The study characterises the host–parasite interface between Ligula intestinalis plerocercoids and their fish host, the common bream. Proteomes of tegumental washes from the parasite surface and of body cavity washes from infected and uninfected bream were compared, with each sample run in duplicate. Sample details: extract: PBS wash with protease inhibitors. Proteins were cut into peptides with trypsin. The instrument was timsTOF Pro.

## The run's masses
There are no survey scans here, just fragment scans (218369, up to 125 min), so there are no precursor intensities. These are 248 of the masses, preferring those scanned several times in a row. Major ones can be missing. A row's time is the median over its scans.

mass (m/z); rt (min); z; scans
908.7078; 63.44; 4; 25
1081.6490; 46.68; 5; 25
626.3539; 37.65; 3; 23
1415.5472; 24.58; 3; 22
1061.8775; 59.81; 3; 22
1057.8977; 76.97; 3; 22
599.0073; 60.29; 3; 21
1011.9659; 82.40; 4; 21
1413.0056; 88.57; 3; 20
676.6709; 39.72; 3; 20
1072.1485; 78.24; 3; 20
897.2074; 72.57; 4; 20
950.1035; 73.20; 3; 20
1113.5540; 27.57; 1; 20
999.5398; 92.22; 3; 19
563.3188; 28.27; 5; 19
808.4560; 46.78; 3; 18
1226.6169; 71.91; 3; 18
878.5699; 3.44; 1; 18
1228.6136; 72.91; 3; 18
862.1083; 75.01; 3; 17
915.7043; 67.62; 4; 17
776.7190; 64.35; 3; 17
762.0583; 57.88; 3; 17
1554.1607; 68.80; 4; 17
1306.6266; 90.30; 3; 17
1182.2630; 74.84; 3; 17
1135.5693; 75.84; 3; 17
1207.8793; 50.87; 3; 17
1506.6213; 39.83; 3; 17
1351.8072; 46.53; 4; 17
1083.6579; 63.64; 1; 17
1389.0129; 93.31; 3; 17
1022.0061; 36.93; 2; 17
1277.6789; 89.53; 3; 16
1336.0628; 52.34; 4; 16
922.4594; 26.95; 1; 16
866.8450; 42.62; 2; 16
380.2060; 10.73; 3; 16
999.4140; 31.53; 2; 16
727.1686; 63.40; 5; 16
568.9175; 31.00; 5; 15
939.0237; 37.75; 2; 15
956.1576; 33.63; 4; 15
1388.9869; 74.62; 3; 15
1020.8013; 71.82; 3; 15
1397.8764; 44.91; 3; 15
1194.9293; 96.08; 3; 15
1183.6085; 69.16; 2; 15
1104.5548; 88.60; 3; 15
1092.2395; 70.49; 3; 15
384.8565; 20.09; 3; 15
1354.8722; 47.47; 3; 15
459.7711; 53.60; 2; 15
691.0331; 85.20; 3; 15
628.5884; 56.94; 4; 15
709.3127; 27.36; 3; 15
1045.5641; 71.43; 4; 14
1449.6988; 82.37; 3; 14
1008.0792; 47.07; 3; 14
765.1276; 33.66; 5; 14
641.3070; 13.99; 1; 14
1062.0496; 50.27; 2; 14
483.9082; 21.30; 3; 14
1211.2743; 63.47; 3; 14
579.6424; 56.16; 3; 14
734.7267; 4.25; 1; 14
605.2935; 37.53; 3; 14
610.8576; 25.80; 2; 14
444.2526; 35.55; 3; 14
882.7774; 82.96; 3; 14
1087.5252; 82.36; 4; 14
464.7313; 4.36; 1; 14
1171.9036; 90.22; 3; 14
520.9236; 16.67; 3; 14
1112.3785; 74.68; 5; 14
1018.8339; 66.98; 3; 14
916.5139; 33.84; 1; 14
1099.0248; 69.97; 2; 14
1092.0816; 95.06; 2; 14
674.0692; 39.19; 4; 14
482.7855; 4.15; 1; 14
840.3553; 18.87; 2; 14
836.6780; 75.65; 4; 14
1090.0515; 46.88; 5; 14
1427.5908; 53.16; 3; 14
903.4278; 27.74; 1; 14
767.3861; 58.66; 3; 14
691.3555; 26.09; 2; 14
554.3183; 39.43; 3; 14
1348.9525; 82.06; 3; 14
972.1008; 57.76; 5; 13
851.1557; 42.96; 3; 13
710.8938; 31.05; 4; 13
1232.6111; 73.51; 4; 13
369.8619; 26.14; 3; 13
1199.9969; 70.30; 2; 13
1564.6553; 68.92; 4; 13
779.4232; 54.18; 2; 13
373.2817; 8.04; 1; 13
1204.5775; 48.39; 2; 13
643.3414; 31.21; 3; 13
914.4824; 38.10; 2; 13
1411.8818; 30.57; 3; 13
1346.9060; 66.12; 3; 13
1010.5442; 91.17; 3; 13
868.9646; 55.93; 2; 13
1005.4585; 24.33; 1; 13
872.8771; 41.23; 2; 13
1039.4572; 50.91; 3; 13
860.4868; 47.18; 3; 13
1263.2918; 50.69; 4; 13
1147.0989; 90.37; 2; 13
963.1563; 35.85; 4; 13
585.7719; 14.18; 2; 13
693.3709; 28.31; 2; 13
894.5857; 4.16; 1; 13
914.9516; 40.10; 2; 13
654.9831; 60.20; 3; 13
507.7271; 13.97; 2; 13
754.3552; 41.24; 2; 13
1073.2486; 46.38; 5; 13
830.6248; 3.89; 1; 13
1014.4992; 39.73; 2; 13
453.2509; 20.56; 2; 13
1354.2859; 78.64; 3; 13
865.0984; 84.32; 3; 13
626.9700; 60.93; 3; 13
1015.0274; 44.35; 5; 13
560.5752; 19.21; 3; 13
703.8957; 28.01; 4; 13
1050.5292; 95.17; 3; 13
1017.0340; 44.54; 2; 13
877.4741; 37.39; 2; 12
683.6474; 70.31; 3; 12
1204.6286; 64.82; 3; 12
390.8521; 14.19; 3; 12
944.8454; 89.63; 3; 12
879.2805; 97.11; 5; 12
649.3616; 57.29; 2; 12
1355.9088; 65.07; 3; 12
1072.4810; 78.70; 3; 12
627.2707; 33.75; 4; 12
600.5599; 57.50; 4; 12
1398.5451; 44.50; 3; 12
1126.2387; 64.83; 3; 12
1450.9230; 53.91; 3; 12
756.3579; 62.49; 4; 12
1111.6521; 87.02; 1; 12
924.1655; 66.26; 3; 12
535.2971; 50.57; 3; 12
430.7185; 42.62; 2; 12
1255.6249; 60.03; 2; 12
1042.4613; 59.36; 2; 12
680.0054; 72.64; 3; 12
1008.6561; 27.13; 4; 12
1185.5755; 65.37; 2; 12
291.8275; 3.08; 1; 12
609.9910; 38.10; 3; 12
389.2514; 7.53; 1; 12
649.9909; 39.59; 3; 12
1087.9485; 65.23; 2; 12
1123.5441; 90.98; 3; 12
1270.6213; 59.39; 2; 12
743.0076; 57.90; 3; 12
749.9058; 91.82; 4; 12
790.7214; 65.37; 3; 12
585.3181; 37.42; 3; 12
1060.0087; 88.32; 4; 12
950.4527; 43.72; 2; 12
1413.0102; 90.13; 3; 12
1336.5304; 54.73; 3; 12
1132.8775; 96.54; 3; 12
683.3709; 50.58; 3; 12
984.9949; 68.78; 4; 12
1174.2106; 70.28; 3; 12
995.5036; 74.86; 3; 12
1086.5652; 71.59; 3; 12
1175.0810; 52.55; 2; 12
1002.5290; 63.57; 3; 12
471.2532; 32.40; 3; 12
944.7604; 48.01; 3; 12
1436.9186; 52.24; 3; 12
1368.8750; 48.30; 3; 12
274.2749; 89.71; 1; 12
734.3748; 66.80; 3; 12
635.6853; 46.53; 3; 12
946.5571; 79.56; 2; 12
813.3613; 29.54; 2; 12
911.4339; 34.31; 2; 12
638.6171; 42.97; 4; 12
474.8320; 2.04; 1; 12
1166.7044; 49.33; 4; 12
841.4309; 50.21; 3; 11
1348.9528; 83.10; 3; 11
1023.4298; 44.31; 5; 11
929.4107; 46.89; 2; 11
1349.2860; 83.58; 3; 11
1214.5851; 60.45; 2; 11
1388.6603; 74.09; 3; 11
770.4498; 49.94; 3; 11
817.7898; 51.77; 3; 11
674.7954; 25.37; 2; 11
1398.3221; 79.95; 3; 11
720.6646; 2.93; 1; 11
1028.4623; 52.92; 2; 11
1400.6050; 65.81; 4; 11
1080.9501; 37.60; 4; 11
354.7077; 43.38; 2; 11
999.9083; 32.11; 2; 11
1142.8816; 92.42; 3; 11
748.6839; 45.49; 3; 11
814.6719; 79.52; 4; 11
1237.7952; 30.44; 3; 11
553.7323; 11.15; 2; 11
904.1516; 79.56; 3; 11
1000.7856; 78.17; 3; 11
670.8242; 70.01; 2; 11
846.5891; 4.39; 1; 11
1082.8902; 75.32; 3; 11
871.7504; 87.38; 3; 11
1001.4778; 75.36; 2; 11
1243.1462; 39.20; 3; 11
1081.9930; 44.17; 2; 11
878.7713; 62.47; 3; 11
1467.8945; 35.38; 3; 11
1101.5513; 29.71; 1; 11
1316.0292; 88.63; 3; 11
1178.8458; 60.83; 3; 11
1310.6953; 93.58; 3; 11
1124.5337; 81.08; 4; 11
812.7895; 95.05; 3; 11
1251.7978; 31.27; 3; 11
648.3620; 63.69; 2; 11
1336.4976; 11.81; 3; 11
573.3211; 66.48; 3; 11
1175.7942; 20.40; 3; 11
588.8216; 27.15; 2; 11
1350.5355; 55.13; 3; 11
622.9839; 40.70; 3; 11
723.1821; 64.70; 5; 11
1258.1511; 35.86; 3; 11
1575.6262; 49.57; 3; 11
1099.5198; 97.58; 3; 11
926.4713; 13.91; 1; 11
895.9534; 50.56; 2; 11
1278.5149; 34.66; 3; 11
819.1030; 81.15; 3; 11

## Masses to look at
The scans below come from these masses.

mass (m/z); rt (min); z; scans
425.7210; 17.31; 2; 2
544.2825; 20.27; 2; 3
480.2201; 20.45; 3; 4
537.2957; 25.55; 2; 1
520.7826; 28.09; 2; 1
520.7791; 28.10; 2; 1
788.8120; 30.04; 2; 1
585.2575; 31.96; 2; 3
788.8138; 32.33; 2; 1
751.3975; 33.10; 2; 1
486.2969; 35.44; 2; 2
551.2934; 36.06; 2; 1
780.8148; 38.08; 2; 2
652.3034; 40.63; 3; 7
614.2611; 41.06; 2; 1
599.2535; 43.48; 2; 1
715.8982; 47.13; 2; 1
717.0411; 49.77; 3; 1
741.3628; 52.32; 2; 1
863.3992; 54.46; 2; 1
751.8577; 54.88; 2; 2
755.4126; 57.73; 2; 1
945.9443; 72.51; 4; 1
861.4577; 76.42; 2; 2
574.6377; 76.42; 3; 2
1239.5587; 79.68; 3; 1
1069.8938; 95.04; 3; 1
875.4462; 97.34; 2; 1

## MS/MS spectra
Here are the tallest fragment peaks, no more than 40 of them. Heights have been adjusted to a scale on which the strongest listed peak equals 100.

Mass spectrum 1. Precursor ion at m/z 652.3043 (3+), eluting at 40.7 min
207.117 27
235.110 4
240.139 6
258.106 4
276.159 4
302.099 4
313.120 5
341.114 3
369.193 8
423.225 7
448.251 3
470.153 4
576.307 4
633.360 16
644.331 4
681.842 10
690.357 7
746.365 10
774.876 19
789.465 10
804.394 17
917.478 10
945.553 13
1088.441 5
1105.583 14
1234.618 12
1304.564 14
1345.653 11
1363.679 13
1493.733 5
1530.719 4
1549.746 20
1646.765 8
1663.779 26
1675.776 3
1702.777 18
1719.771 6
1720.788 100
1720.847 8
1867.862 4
Ion assignments:
y15 1720.79
a2 207.12
y14 1663.78
y13 1549.75
y15-H2O 1702.78
y5 633.36
y11 1363.68
y11-H2O 1345.65
y6 789.47
y14-NH3 1646.77
y3 423.23
y2 276.16
b2 235.11
y16 1867.86
Assignment: SFGNGELDC(+57.02)GERPLFEK, 0.99

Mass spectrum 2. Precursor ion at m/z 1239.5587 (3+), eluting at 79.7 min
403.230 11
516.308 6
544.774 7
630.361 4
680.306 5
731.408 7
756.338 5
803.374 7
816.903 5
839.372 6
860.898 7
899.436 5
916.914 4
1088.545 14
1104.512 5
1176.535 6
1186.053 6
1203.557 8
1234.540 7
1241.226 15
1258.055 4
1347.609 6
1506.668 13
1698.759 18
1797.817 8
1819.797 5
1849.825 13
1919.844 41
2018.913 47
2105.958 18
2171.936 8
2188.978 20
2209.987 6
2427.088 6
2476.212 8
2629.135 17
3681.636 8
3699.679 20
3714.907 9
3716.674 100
Ion assignments: nothing assigned
Assignment: unidentified

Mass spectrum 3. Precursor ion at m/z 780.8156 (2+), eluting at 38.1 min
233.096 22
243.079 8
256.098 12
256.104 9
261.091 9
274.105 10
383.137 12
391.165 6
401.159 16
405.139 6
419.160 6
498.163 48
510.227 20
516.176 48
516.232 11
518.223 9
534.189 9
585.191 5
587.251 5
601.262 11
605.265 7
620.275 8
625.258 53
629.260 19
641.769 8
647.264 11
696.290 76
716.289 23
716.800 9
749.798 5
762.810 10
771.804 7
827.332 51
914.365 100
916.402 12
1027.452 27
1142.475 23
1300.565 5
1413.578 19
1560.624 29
Ion assignments:
y8 914.37
y6 696.29
y5 625.26
y7 827.33
b5-H2O 516.18
precursor 1560.62
y9 1027.45
y10 1142.48
y13 2+ 716.29
a2 233.10
y4 510.23
y13-H2O 1413.58
b6-H2O 629.26
b6 647.26
internal-GTD 274.11
b2 261.09
b5 534.19
y12-H2O 2+ 641.77
b2-H2O 243.08
precursor-H2O 2+ 771.80
a4 391.17
b4 419.16
y12 1300.57
Assignment: EMGTDLSMADYDGR, 0.99

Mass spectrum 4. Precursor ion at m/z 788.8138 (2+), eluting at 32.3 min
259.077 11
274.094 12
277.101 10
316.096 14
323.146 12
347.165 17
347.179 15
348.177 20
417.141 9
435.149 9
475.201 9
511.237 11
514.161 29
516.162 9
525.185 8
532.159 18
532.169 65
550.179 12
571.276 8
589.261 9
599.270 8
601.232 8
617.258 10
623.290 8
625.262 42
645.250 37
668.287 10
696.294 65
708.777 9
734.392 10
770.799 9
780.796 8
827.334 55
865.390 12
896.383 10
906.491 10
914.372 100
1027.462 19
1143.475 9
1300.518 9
Compared with scan 3, this peptide measures about 16.00 Da heavier. Recurring here: scan 3's y5, y6, y7, y8 and y9. Moved by the same mass: scan 3's b4 to 435.15, b5 to 550.18.
Ion assignments:
y8 914.37
b5-H2O 532.17
y6 696.29
y7 827.33
y5 625.26
b6-H2O 645.25
y9 1027.46
y3 347.17
b3-H2O 316.10
b5 550.18
b2-H2O 259.08
b4 435.15
b4-H2O 417.14
b6-CH4SO 599.27
Assignment: EM(+15.99)GTDLSMADYDGR, 0.99

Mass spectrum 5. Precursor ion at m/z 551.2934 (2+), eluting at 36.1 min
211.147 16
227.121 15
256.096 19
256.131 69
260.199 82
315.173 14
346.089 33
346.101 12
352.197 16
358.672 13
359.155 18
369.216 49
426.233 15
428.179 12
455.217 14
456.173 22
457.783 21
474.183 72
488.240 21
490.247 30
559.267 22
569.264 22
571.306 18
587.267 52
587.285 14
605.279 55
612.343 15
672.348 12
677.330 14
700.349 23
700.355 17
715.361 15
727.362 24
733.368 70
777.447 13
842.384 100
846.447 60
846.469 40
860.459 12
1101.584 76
Ion assignments:
b7 842.38
y2 260.20
precursor 1101.58
internal-KDDD 474.18
y6 733.37
b2 256.13
y7 846.45
y5 605.28
y5-H2O 587.27
b3 369.22
internal-DDD 346.09
y4 490.25
b6 727.36
internal-KDD 359.16
b5 612.34
y6-H2O 715.36
y6-NH3 2+ 358.67
Assignment: (+27.99)-NLLKDDDIK, 0.90

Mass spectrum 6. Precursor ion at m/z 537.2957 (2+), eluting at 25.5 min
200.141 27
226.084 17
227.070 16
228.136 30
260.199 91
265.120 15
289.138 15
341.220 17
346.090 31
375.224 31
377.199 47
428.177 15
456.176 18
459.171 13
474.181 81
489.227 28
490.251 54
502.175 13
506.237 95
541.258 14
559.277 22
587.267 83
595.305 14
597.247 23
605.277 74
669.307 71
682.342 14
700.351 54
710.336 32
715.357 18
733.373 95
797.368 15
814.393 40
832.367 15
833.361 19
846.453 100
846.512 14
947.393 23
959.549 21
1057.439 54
Against scan 5, the neutral mass is about 28.00 Da lighter. Shared peaks include scan 5's y2, y4, y5, y6 and y7. Shifted by that mass: scan 5's b2 to 228.14, b3 to 341.22, b7 to 814.39.
Ion assignments:
y7 846.45
y6 733.37
y2 260.20
y5-H2O 587.27
internal-KDDD 474.18
y5 605.28
y4 490.25
b7 814.39
y3 375.22
internal-DDD 346.09
b2 228.14
a2 200.14
y8 959.55
y6-H2O 715.36
b3 341.22
b7-NH3 797.37
b6-NH3 682.34
internal-DDDI 459.17
Assignment: NLLKDDDIK, 0.99

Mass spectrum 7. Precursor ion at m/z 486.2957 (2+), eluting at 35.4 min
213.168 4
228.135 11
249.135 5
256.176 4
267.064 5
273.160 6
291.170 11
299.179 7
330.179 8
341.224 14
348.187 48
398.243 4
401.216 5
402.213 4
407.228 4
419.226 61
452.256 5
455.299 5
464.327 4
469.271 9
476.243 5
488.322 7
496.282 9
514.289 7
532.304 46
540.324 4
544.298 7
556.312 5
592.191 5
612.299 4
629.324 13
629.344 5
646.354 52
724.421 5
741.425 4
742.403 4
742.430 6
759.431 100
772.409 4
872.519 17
Ion assignments:
y8 759.43
y5 419.23
y7 646.35
y4 348.19
y6 532.30
y9 872.52
y7-NH3 629.32
y3 291.17
internal-LN 228.14
y4-H2O 330.18
y6-H2O 514.29
y3-H2O 273.16
y5-H2O 401.22
y8-H2O 741.43
y8-NH3 742.40
Assignment: VILNIAGSGK, 0.99

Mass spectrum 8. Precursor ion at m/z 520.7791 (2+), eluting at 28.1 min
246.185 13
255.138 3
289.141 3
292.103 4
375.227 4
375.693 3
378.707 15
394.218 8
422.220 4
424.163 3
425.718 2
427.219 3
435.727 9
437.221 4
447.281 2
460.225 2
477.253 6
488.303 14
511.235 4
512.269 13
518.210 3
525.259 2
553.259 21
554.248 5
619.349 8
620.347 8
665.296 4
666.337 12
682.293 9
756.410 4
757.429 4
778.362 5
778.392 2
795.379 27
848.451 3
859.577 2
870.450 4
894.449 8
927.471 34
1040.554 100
Ion assignments:
precursor 1040.55
y8 927.47
b7 795.38
b5 553.26
y6 2+ 378.71
y4 488.30
precursor-NH3 2+ 512.27
y2 246.19
b6 666.34
y7 2+ 435.73
y5 619.35
b8 894.45
a4 394.22
b7-NH3 778.36
y6 756.41
y3 375.23
b4 422.22
internal-HMIE 511.24
y7 870.45
y7-NH3 2+ 427.22
a5 525.26
Assignment: LGNHMIEVK, 0.99

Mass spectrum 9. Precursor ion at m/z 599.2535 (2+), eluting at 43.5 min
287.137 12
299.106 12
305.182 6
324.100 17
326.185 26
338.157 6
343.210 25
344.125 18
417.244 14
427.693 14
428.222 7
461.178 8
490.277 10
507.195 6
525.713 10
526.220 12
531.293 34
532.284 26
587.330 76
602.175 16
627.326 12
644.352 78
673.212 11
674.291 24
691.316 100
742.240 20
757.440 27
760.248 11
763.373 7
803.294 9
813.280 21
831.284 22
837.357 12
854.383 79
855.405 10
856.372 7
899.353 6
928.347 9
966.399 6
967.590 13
Ion assignments:
y5 691.32
y6 854.38
y4 531.29
y5-NH3 674.29
b2 344.13
y3 417.24
y6 2+ 427.69
y6-NH3 837.36
y2-NH3 287.14
y7-NH3 966.40
b3 507.20
Assignment: (+27.99)-WEYC(+57.02)NIER, 0.90

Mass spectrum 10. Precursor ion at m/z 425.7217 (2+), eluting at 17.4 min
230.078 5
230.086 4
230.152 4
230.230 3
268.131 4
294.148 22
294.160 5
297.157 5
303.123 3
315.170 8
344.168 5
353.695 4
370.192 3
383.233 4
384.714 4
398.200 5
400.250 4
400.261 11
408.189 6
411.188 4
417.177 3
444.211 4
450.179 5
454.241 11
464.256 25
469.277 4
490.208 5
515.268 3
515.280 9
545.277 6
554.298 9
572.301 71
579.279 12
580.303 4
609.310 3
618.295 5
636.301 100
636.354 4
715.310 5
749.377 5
Ion assignments:
y6 636.30
y6-CH4SO 572.30
y4 464.26
y2 294.15
y5 579.28
y5-CH4SO 515.28
y7 749.38
internal-GN(+0.98)G 230.08
y2-CH4SO 230.15
b5 444.21
Assignment: TIGN(+0.98)GIM(+15.99)K, 0.99

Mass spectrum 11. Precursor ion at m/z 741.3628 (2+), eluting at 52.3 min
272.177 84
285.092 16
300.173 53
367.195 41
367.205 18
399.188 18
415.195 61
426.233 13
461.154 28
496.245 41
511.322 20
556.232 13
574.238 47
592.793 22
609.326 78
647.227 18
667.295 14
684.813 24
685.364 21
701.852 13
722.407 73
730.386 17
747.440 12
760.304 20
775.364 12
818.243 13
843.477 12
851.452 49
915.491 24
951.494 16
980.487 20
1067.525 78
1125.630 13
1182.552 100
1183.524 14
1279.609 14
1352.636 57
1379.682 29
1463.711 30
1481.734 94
Ion assignments: nothing assigned
Assignment: unknown

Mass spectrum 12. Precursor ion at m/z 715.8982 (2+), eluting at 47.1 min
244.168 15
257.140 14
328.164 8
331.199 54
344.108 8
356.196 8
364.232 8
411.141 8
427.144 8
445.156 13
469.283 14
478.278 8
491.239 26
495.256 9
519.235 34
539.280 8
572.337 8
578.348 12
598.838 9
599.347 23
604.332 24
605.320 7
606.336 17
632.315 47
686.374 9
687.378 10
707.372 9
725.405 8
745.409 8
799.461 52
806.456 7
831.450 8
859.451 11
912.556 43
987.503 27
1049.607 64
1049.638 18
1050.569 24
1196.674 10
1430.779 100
Ion assignments:
precursor 1430.78
y9 1049.61
y3 331.20
y7 799.46
b5 632.32
y8 912.56
b4 519.24
b8 987.50
a4 491.24
y2 244.17
b7 859.45
y10 1196.67
precursor-NH3 2+ 707.37
y10 2+ 598.84
y6 686.37
y5 572.34
a7 831.45
b6 745.41
internal-HLL 364.23
internal-HLLN 478.28
Assignment: AYFHLLNQISPK, 0.99

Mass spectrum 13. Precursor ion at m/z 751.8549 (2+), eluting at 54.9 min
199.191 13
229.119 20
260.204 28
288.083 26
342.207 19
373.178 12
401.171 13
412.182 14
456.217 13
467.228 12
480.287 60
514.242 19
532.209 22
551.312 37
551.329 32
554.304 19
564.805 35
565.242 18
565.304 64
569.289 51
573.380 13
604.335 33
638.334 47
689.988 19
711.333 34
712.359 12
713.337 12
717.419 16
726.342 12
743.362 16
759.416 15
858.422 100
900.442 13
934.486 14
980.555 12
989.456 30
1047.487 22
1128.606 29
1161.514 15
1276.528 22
Ion assignments:
y7 858.42
y4 480.29
y5 551.31
y8 989.46
internal-DDG 288.08
y11 1276.53
b3 342.21
b5 514.24
y10 1161.51
Assignment: LLDDGMFC(+57.02)AGYLK, 0.99

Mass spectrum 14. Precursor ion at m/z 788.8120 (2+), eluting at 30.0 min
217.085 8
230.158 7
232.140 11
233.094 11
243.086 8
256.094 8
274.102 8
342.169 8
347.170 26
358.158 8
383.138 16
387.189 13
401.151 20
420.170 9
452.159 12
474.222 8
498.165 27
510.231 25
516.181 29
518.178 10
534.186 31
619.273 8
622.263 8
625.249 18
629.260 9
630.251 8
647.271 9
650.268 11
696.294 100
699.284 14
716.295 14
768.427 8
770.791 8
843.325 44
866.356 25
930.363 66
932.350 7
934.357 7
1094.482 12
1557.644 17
Same precursor as scan 4, but 2 min earlier. A modification may sit on another residue here, which would move the fragments between the two sites. Recurring here: that scan's y3, y5 and y6.
Ion assignments:
y6 696.29
y8 930.36
y7 843.33
b5 534.19
b5-H2O 516.18
y3 347.17
y4 510.23
b4-H2O 401.15
y5 625.25
b7-H2O 716.30
internal-GTDL 387.19
y2 232.14
a2 233.09
y12-NH3 2+ 650.27
b6-H2O 629.26
b6 647.27
internal-GTD-H2O 256.09
a6 619.27
internal-GTD 274.10
b9-H2O 934.36
Assignment: EMGTDLSM(+15.99)ADYDGR, 0.99

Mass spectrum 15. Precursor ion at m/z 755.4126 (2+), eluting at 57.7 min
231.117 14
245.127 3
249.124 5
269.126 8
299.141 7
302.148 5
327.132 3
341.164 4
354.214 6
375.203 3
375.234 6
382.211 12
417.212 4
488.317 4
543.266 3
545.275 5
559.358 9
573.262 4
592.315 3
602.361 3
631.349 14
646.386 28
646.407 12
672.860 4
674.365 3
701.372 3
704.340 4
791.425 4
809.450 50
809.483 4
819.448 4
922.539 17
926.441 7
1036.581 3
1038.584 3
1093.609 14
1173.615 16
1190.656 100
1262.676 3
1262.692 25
Ion assignments:
y11 1190.66
y7 809.45
y6 646.39
y8 922.54
y11-NH3 1173.62
y12 2+ 631.35
b2-H2O 231.12
y10 1093.61
internal-PGNI 382.21
y5 559.36
internal-PGN 269.13
y3 375.23
internal-PGNIY 545.28
b3-H2O 302.15
b2 249.12
y4 488.32
b4 417.21
y13-H2O 2+ 672.86
b7 701.37
y2-NH3 245.13
y9 1036.58
Assignment: FTAPGNIYSAILSR, 0.99

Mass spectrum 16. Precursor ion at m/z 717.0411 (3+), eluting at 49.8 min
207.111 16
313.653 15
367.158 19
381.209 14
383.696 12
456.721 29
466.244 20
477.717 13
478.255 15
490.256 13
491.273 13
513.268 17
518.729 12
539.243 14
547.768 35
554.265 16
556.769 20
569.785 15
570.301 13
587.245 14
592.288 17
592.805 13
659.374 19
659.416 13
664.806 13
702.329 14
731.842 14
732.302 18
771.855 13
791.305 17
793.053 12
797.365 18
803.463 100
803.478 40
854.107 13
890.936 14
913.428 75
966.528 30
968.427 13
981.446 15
Ion assignments:
y8 803.46
b10-H2O 2+ 547.77
y9 966.53
b8 2+ 456.72
b10 2+ 556.77
b4 466.24
b11 2+ 592.29
b13 2+ 702.33
y6 659.42
b12-H2O 2+ 664.81
Assignment: KHEALMSDLSAYGSSIQALK, 0.85

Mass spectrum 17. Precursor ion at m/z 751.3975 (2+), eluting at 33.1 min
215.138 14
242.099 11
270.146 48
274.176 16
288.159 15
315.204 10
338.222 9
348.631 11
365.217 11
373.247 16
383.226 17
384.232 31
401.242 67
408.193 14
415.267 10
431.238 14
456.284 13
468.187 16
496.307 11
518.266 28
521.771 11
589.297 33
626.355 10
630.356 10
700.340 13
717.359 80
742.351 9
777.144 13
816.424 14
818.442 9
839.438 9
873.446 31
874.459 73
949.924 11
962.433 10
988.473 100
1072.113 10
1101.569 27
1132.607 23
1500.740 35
Ion assignments:
y9 988.47
y6 717.36
b4 401.24
b3-H2O 270.15
y5 589.30
y8 873.45
y4 518.27
y10 1101.57
b4-H2O 383.23
b3 288.16
y7 816.42
internal-TI 215.14
y3 431.24
y6-NH3 700.34
b5-H2O 496.31
Assignment: VSTIIDGVQASQQR, 0.99

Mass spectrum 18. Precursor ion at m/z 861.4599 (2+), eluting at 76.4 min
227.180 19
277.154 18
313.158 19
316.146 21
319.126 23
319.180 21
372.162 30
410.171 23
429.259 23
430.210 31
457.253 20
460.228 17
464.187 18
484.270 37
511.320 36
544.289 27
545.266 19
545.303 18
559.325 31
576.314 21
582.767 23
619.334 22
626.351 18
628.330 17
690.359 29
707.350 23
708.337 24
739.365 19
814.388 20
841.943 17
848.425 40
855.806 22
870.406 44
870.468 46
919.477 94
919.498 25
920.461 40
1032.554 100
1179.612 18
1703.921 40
Ion assignments:
y9 1032.55
y8 919.48
y7 848.43
internal-LMAN 430.21
b6 690.36
b4 429.26
y5 619.33
b2 227.18
y13-H2O 2+ 739.37
y10 1179.61
y8 2+ 460.23
Assignment: ILMANFLAQTEALMR, 0.99

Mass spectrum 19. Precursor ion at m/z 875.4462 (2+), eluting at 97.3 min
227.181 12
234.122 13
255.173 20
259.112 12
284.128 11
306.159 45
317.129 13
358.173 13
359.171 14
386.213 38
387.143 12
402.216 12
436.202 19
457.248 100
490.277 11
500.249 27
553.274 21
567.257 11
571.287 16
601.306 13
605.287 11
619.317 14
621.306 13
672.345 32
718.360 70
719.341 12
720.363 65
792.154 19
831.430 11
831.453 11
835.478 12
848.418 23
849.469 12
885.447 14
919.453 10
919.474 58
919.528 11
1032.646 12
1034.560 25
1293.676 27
Ion assignments:
b4 457.25
b6 718.36
y6 720.36
y8 919.47
y2 306.16
b3 386.21
y11 1293.68
y7 848.42
b5-H2O 553.27
b2 255.17
b5 571.29
b8-NH3 885.45
y5 619.32
internal-MAN 317.13
y5-H2O 601.31
y3-NH3 402.22
b7 831.45
y4 490.28
Assignment: (+27.99)-ILMANFLAQTEALMR, 0.90

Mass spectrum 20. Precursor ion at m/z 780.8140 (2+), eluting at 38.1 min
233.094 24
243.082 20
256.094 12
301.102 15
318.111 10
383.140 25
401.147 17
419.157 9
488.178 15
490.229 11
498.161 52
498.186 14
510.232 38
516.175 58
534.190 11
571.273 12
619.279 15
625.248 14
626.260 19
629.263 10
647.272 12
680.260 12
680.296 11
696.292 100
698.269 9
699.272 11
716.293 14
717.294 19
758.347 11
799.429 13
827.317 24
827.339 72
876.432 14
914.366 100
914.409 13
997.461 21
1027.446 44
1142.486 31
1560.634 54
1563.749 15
The same precursor as scan 3 and at about the same time. Shared peaks include that scan's y4, y5, y6, y7, y8, y9, y10 and y13 2+.
Ion assignments:
y6 696.29
y8 914.37
y7 827.34
b5-H2O 516.18
precursor 1560.63
y9 1027.45
y4 510.23
y10 1142.49
a2 233.09
b2-H2O 243.08
b4-H2O 401.15
y13 2+ 716.29
y5 625.25
b6 647.27
b5 534.19
b6-H2O 629.26
b3 318.11
b4 419.16
Assignment: EMGTDLSMADYDGR, 0.99

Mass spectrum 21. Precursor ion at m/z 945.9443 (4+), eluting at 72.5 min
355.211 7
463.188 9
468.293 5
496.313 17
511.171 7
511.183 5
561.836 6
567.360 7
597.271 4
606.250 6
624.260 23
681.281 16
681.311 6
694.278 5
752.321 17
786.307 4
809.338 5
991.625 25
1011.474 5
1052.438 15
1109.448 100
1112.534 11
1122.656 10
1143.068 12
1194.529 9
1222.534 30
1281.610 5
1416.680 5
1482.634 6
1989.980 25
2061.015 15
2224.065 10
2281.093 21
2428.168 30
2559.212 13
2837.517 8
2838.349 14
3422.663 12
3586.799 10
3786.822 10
Ion assignments:
b11 1109.45
b12 1222.53
y9 991.63
b5 624.26
b7 752.32
y9 2+ 496.31
b6 681.28
b10 1052.44
y10 1122.66
a12 1194.53
y3 355.21
y5 567.36
y10 2+ 561.84
b14-H2O 1482.63
b5-H2O 606.25
b8 809.34
b4 511.18
y4 468.29
Assignment: HEEDIGAGDQGLMFGYATDETEEC(+57.02)MPLTIVLAHK isolated at M+3, 0.90

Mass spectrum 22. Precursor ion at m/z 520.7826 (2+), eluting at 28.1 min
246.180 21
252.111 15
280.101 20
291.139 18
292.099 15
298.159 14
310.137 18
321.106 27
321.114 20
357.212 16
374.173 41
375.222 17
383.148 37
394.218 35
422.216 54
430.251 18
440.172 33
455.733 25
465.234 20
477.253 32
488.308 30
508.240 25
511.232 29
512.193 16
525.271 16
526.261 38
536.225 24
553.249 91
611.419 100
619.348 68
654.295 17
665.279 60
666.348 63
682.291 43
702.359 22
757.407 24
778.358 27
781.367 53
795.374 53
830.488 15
The same precursor as scan 8 and at about the same time. Shared peaks include scan 8's b4, b5, b6, b7, y2, y3, y4 and y5.
Ion assignments:
b5 553.25
y5 619.35
b6 666.35
b4 422.22
b7 795.37
internal-MIE 374.17
internal-NHM 383.15
a4 394.22
internal-GNHM 440.17
y4 488.31
internal-HMIE 511.23
b7-NH3 778.36
y8-NH3 2+ 455.73
b5-NH3 536.23
y2 246.18
y3 375.22
y3-H2O 357.21
Assignment: LGNHMIEVK, 0.95

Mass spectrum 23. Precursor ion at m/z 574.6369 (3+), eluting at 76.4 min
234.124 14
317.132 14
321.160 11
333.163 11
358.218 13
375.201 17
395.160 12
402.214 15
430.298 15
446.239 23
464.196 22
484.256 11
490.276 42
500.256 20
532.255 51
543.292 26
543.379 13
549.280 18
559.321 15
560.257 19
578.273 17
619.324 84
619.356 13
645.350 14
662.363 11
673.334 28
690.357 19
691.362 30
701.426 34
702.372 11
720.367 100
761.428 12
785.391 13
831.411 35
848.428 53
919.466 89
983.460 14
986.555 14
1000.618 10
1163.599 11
Same neutral mass as scan 18, in a different charge state and at about the same time. The peaks in common include scan 18's b6, y5, y7 and y8.
Ion assignments:
y6 720.37
y8 919.47
y5 619.32
y7 848.43
y4 490.28
y7-NH3 831.41
b6-NH3 673.33
b5 543.29
internal-ANFL 446.24
internal-MANF 464.20
b6 690.36
internal-NFL 375.20
y3-NH3 402.21
b3 358.22
a6 662.36
y6-H2O 702.37
Assignment: ILMANFLAQTEALMR, 0.99

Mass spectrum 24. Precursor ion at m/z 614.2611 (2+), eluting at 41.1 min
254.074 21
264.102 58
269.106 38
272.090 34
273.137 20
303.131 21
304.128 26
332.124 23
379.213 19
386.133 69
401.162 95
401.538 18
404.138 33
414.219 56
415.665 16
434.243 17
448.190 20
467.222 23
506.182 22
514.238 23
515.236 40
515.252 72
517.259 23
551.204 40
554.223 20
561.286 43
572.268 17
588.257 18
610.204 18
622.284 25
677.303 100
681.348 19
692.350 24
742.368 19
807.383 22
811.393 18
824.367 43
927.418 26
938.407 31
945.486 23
Ion assignments:
y5 677.30
y3 401.16
b4-H2O 386.13
y2 264.10
y6 824.37
b5 551.20
internal-HM 269.11
b3-H2O 272.09
b4 404.14
y7 938.41
y4 514.24
Assignment: DSSNFYLHMN, 0.99

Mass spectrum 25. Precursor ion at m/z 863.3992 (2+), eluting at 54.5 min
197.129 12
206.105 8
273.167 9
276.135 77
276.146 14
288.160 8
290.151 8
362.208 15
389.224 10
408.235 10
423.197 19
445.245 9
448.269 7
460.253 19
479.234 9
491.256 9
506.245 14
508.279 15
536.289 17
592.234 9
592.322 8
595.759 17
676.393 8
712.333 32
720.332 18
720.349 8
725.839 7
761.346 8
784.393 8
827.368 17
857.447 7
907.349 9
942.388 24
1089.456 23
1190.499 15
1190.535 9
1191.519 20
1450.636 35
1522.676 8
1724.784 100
Ion assignments:
b3 276.14
y12 1450.64
y6 712.33
y8 942.39
y9 1089.46
y4 460.25
b4 423.20
y7 827.37
b5 536.29
y10 2+ 595.76
y10 1190.50
internal-FIT 362.21
y13 2+ 761.35
y2 290.15
b7 784.39
y12 2+ 725.84
Assignment: GFAFITFDDHDAVDR, 0.99

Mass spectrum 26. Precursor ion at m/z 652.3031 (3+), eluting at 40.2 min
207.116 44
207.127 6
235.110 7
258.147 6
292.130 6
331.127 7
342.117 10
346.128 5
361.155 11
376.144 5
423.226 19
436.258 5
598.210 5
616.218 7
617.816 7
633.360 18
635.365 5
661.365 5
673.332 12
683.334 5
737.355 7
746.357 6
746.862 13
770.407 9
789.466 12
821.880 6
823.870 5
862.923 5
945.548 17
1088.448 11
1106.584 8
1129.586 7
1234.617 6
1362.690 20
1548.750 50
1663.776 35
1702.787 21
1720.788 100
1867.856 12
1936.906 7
The same precursor as scan 1 and at about the same time. The peaks in common include scan 1's b2, y3, y5, y6, y14, y15 and y16.
Ion assignments:
y15 1720.79
a2 207.12
y14 1663.78
y15-H2O 1702.79
y3 423.23
y5 633.36
y12 2+ 746.86
y16 1867.86
y6 789.47
y11-H2O 2+ 673.33
b2 235.11
y2-H2O 258.15
b3 292.13
y14-NH3 2+ 823.87
Assignment: SFGNGELDC(+57.02)GERPLFEK, 0.90

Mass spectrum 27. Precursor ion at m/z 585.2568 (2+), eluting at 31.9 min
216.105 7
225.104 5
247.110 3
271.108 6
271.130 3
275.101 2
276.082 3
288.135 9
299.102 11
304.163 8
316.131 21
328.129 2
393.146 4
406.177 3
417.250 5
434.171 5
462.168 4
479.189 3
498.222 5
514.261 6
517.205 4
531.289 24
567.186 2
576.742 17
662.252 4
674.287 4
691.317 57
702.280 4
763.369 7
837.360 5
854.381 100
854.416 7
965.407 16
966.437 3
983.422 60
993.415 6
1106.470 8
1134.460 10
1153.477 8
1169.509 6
Relative to scan 9, the neutral mass is about 27.99 Da lighter. The peaks in common include that scan's y3, y4, y5 and y6. Shifted by that mass: scan 9's b2 to 316.13, b3 to 479.19.
Ion assignments:
y6 854.38
y7 983.42
y5 691.32
y4 531.29
b2 316.13
precursor-NH3 2+ 576.74
y7-H2O 965.41
a2 288.14
y2 304.16
y4-NH3 514.26
precursor 1169.51
y3 417.25
y6-NH3 837.36
y5-NH3 674.29
internal-C(+57.02)NIE 517.21
b3 479.19
internal-EYC(+57.02)N 567.19
Assignment: WEYC(+57.02)NIER, 0.99

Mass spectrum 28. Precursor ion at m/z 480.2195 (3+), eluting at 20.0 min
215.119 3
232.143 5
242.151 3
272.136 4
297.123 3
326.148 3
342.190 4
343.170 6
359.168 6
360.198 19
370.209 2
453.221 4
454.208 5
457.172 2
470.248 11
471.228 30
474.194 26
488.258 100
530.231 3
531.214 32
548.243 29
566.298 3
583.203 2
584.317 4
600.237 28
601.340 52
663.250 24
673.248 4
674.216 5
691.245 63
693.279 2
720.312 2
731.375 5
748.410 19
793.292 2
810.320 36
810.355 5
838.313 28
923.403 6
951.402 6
Ion assignments:
y4 488.26
b6 691.25
y5 601.34
a7 810.32
b5 531.21
y4-NH3 471.23
b7 838.31
b4 474.19
a6 663.25
y6 748.41
y3 360.20
y4-H2O 470.25
y3-NH3 343.17
a8 923.40
b3 359.17
b8 951.40
y2 232.14
y6-NH3 731.38
b6-NH3 674.22
y5-NH3 584.32
b2 272.14
y3-H2O 342.19
internal-IQ 242.15
b4-NH3 457.17
internal-IQQ 370.21
Assignment: RDSDGC(+57.02)FIQQGR, 0.99

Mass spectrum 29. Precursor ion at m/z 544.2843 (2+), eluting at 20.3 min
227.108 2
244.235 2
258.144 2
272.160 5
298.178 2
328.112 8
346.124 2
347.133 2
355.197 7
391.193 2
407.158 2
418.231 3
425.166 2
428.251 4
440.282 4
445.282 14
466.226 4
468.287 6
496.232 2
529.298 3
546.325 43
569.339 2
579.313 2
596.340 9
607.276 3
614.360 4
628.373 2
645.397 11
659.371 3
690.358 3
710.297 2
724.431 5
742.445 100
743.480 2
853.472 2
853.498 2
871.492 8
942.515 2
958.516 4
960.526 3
Ion assignments:
y7 742.45
y5 546.33
y4 445.28
y6 645.40
internal-PVTGIQ 596.34
y8 871.49
b3-H2O 328.11
internal-PVTG 355.20
internal-TGI 272.16
y7-H2O 724.43
y9 958.52
y4-NH3 428.25
y5-NH3 529.30
y2-NH3 258.14
y6-NH3 628.37
internal-PVT 298.18
y8-H2O 853.47
b4-H2O 425.17
b3 346.12
Assignment: ESEPVTGIQK, 0.99

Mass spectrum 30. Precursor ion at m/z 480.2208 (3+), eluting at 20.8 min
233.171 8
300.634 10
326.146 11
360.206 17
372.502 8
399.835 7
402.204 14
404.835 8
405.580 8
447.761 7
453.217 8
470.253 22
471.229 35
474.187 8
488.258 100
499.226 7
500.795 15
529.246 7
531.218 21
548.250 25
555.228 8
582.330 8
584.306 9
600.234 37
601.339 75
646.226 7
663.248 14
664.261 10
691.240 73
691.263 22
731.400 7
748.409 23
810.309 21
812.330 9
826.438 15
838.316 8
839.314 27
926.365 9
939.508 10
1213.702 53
Same precursor as scan 28. Shared peaks include that scan's b4, b5, b6, b7, y3, y4, y5 and y6.
Ion assignments:
y4 488.26
y5 601.34
b6 691.24
y4-NH3 471.23
y6 748.41
b5 531.22
y3 360.21
a6 663.25
y5-NH3 584.31
b7 838.32
b4 474.19
Assignment: RDSDGC(+57.02)FIQQGR, 0.99

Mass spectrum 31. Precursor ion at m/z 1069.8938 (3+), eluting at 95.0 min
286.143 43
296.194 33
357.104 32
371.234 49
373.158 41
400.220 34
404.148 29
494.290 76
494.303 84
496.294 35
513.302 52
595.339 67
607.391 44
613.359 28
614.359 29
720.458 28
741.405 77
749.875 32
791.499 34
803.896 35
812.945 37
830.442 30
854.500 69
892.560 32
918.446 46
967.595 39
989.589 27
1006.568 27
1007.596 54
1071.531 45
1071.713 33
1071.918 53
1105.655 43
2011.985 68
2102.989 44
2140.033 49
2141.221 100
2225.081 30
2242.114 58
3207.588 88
Ion assignments:
y4 494.30
b7 741.41
b8 854.50
y18 2011.99
b6-H2O 595.34
y5 607.39
b19 2102.99
b3 286.14
y10 1105.66
b9 967.60
internal-NTAL 400.22
y7 791.50
y8 892.56
b6 613.36
y6 720.46
Assignment: VADILTQLLQTDDSAEFNQVNTALISIFK, 0.90

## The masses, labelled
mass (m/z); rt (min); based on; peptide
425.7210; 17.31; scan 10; TIGN(+0.98)GIM(+15.99)K
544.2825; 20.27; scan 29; ESEPVTGIQK
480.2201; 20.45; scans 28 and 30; RDSDGC(+57.02)FIQQGR
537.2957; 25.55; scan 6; NLLKDDDIK
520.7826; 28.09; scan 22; LGNHMIEVK
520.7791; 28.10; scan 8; LGNHMIEVK
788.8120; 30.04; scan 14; EMGTDLSM(+15.99)ADYDGR
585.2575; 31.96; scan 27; WEYC(+57.02)NIER
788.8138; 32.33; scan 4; EM(+15.99)GTDLSMADYDGR
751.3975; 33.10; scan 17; VSTIIDGVQASQQR
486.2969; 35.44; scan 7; VILNIAGSGK
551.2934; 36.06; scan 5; (+27.99)-NLLKDDDIK
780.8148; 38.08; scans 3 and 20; EMGTDLSMADYDGR
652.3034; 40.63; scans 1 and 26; SFGNGELDC(+57.02)GERPLFEK
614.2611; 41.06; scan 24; DSSNFYLHMN
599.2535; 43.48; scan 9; (+27.99)-WEYC(+57.02)NIER
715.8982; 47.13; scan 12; AYFHLLNQISPK
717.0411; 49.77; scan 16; KHEALMSDLSAYGSSIQALK
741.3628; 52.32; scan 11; unassigned
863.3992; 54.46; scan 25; GFAFITFDDHDAVDR
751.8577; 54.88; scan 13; LLDDGMFC(+57.02)AGYLK
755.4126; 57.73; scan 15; FTAPGNIYSAILSR
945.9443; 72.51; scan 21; HEEDIGAGDQGLMFGYATDETEEC(+57.02)MPLTIVLAHK isolated at M+3
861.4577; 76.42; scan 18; ILMANFLAQTEALMR
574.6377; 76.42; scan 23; ILMANFLAQTEALMR
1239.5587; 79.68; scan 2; unassigned
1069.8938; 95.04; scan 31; VADILTQLLQTDDSAEFNQVNTALISIFK
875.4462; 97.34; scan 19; (+27.99)-ILMANFLAQTEALMR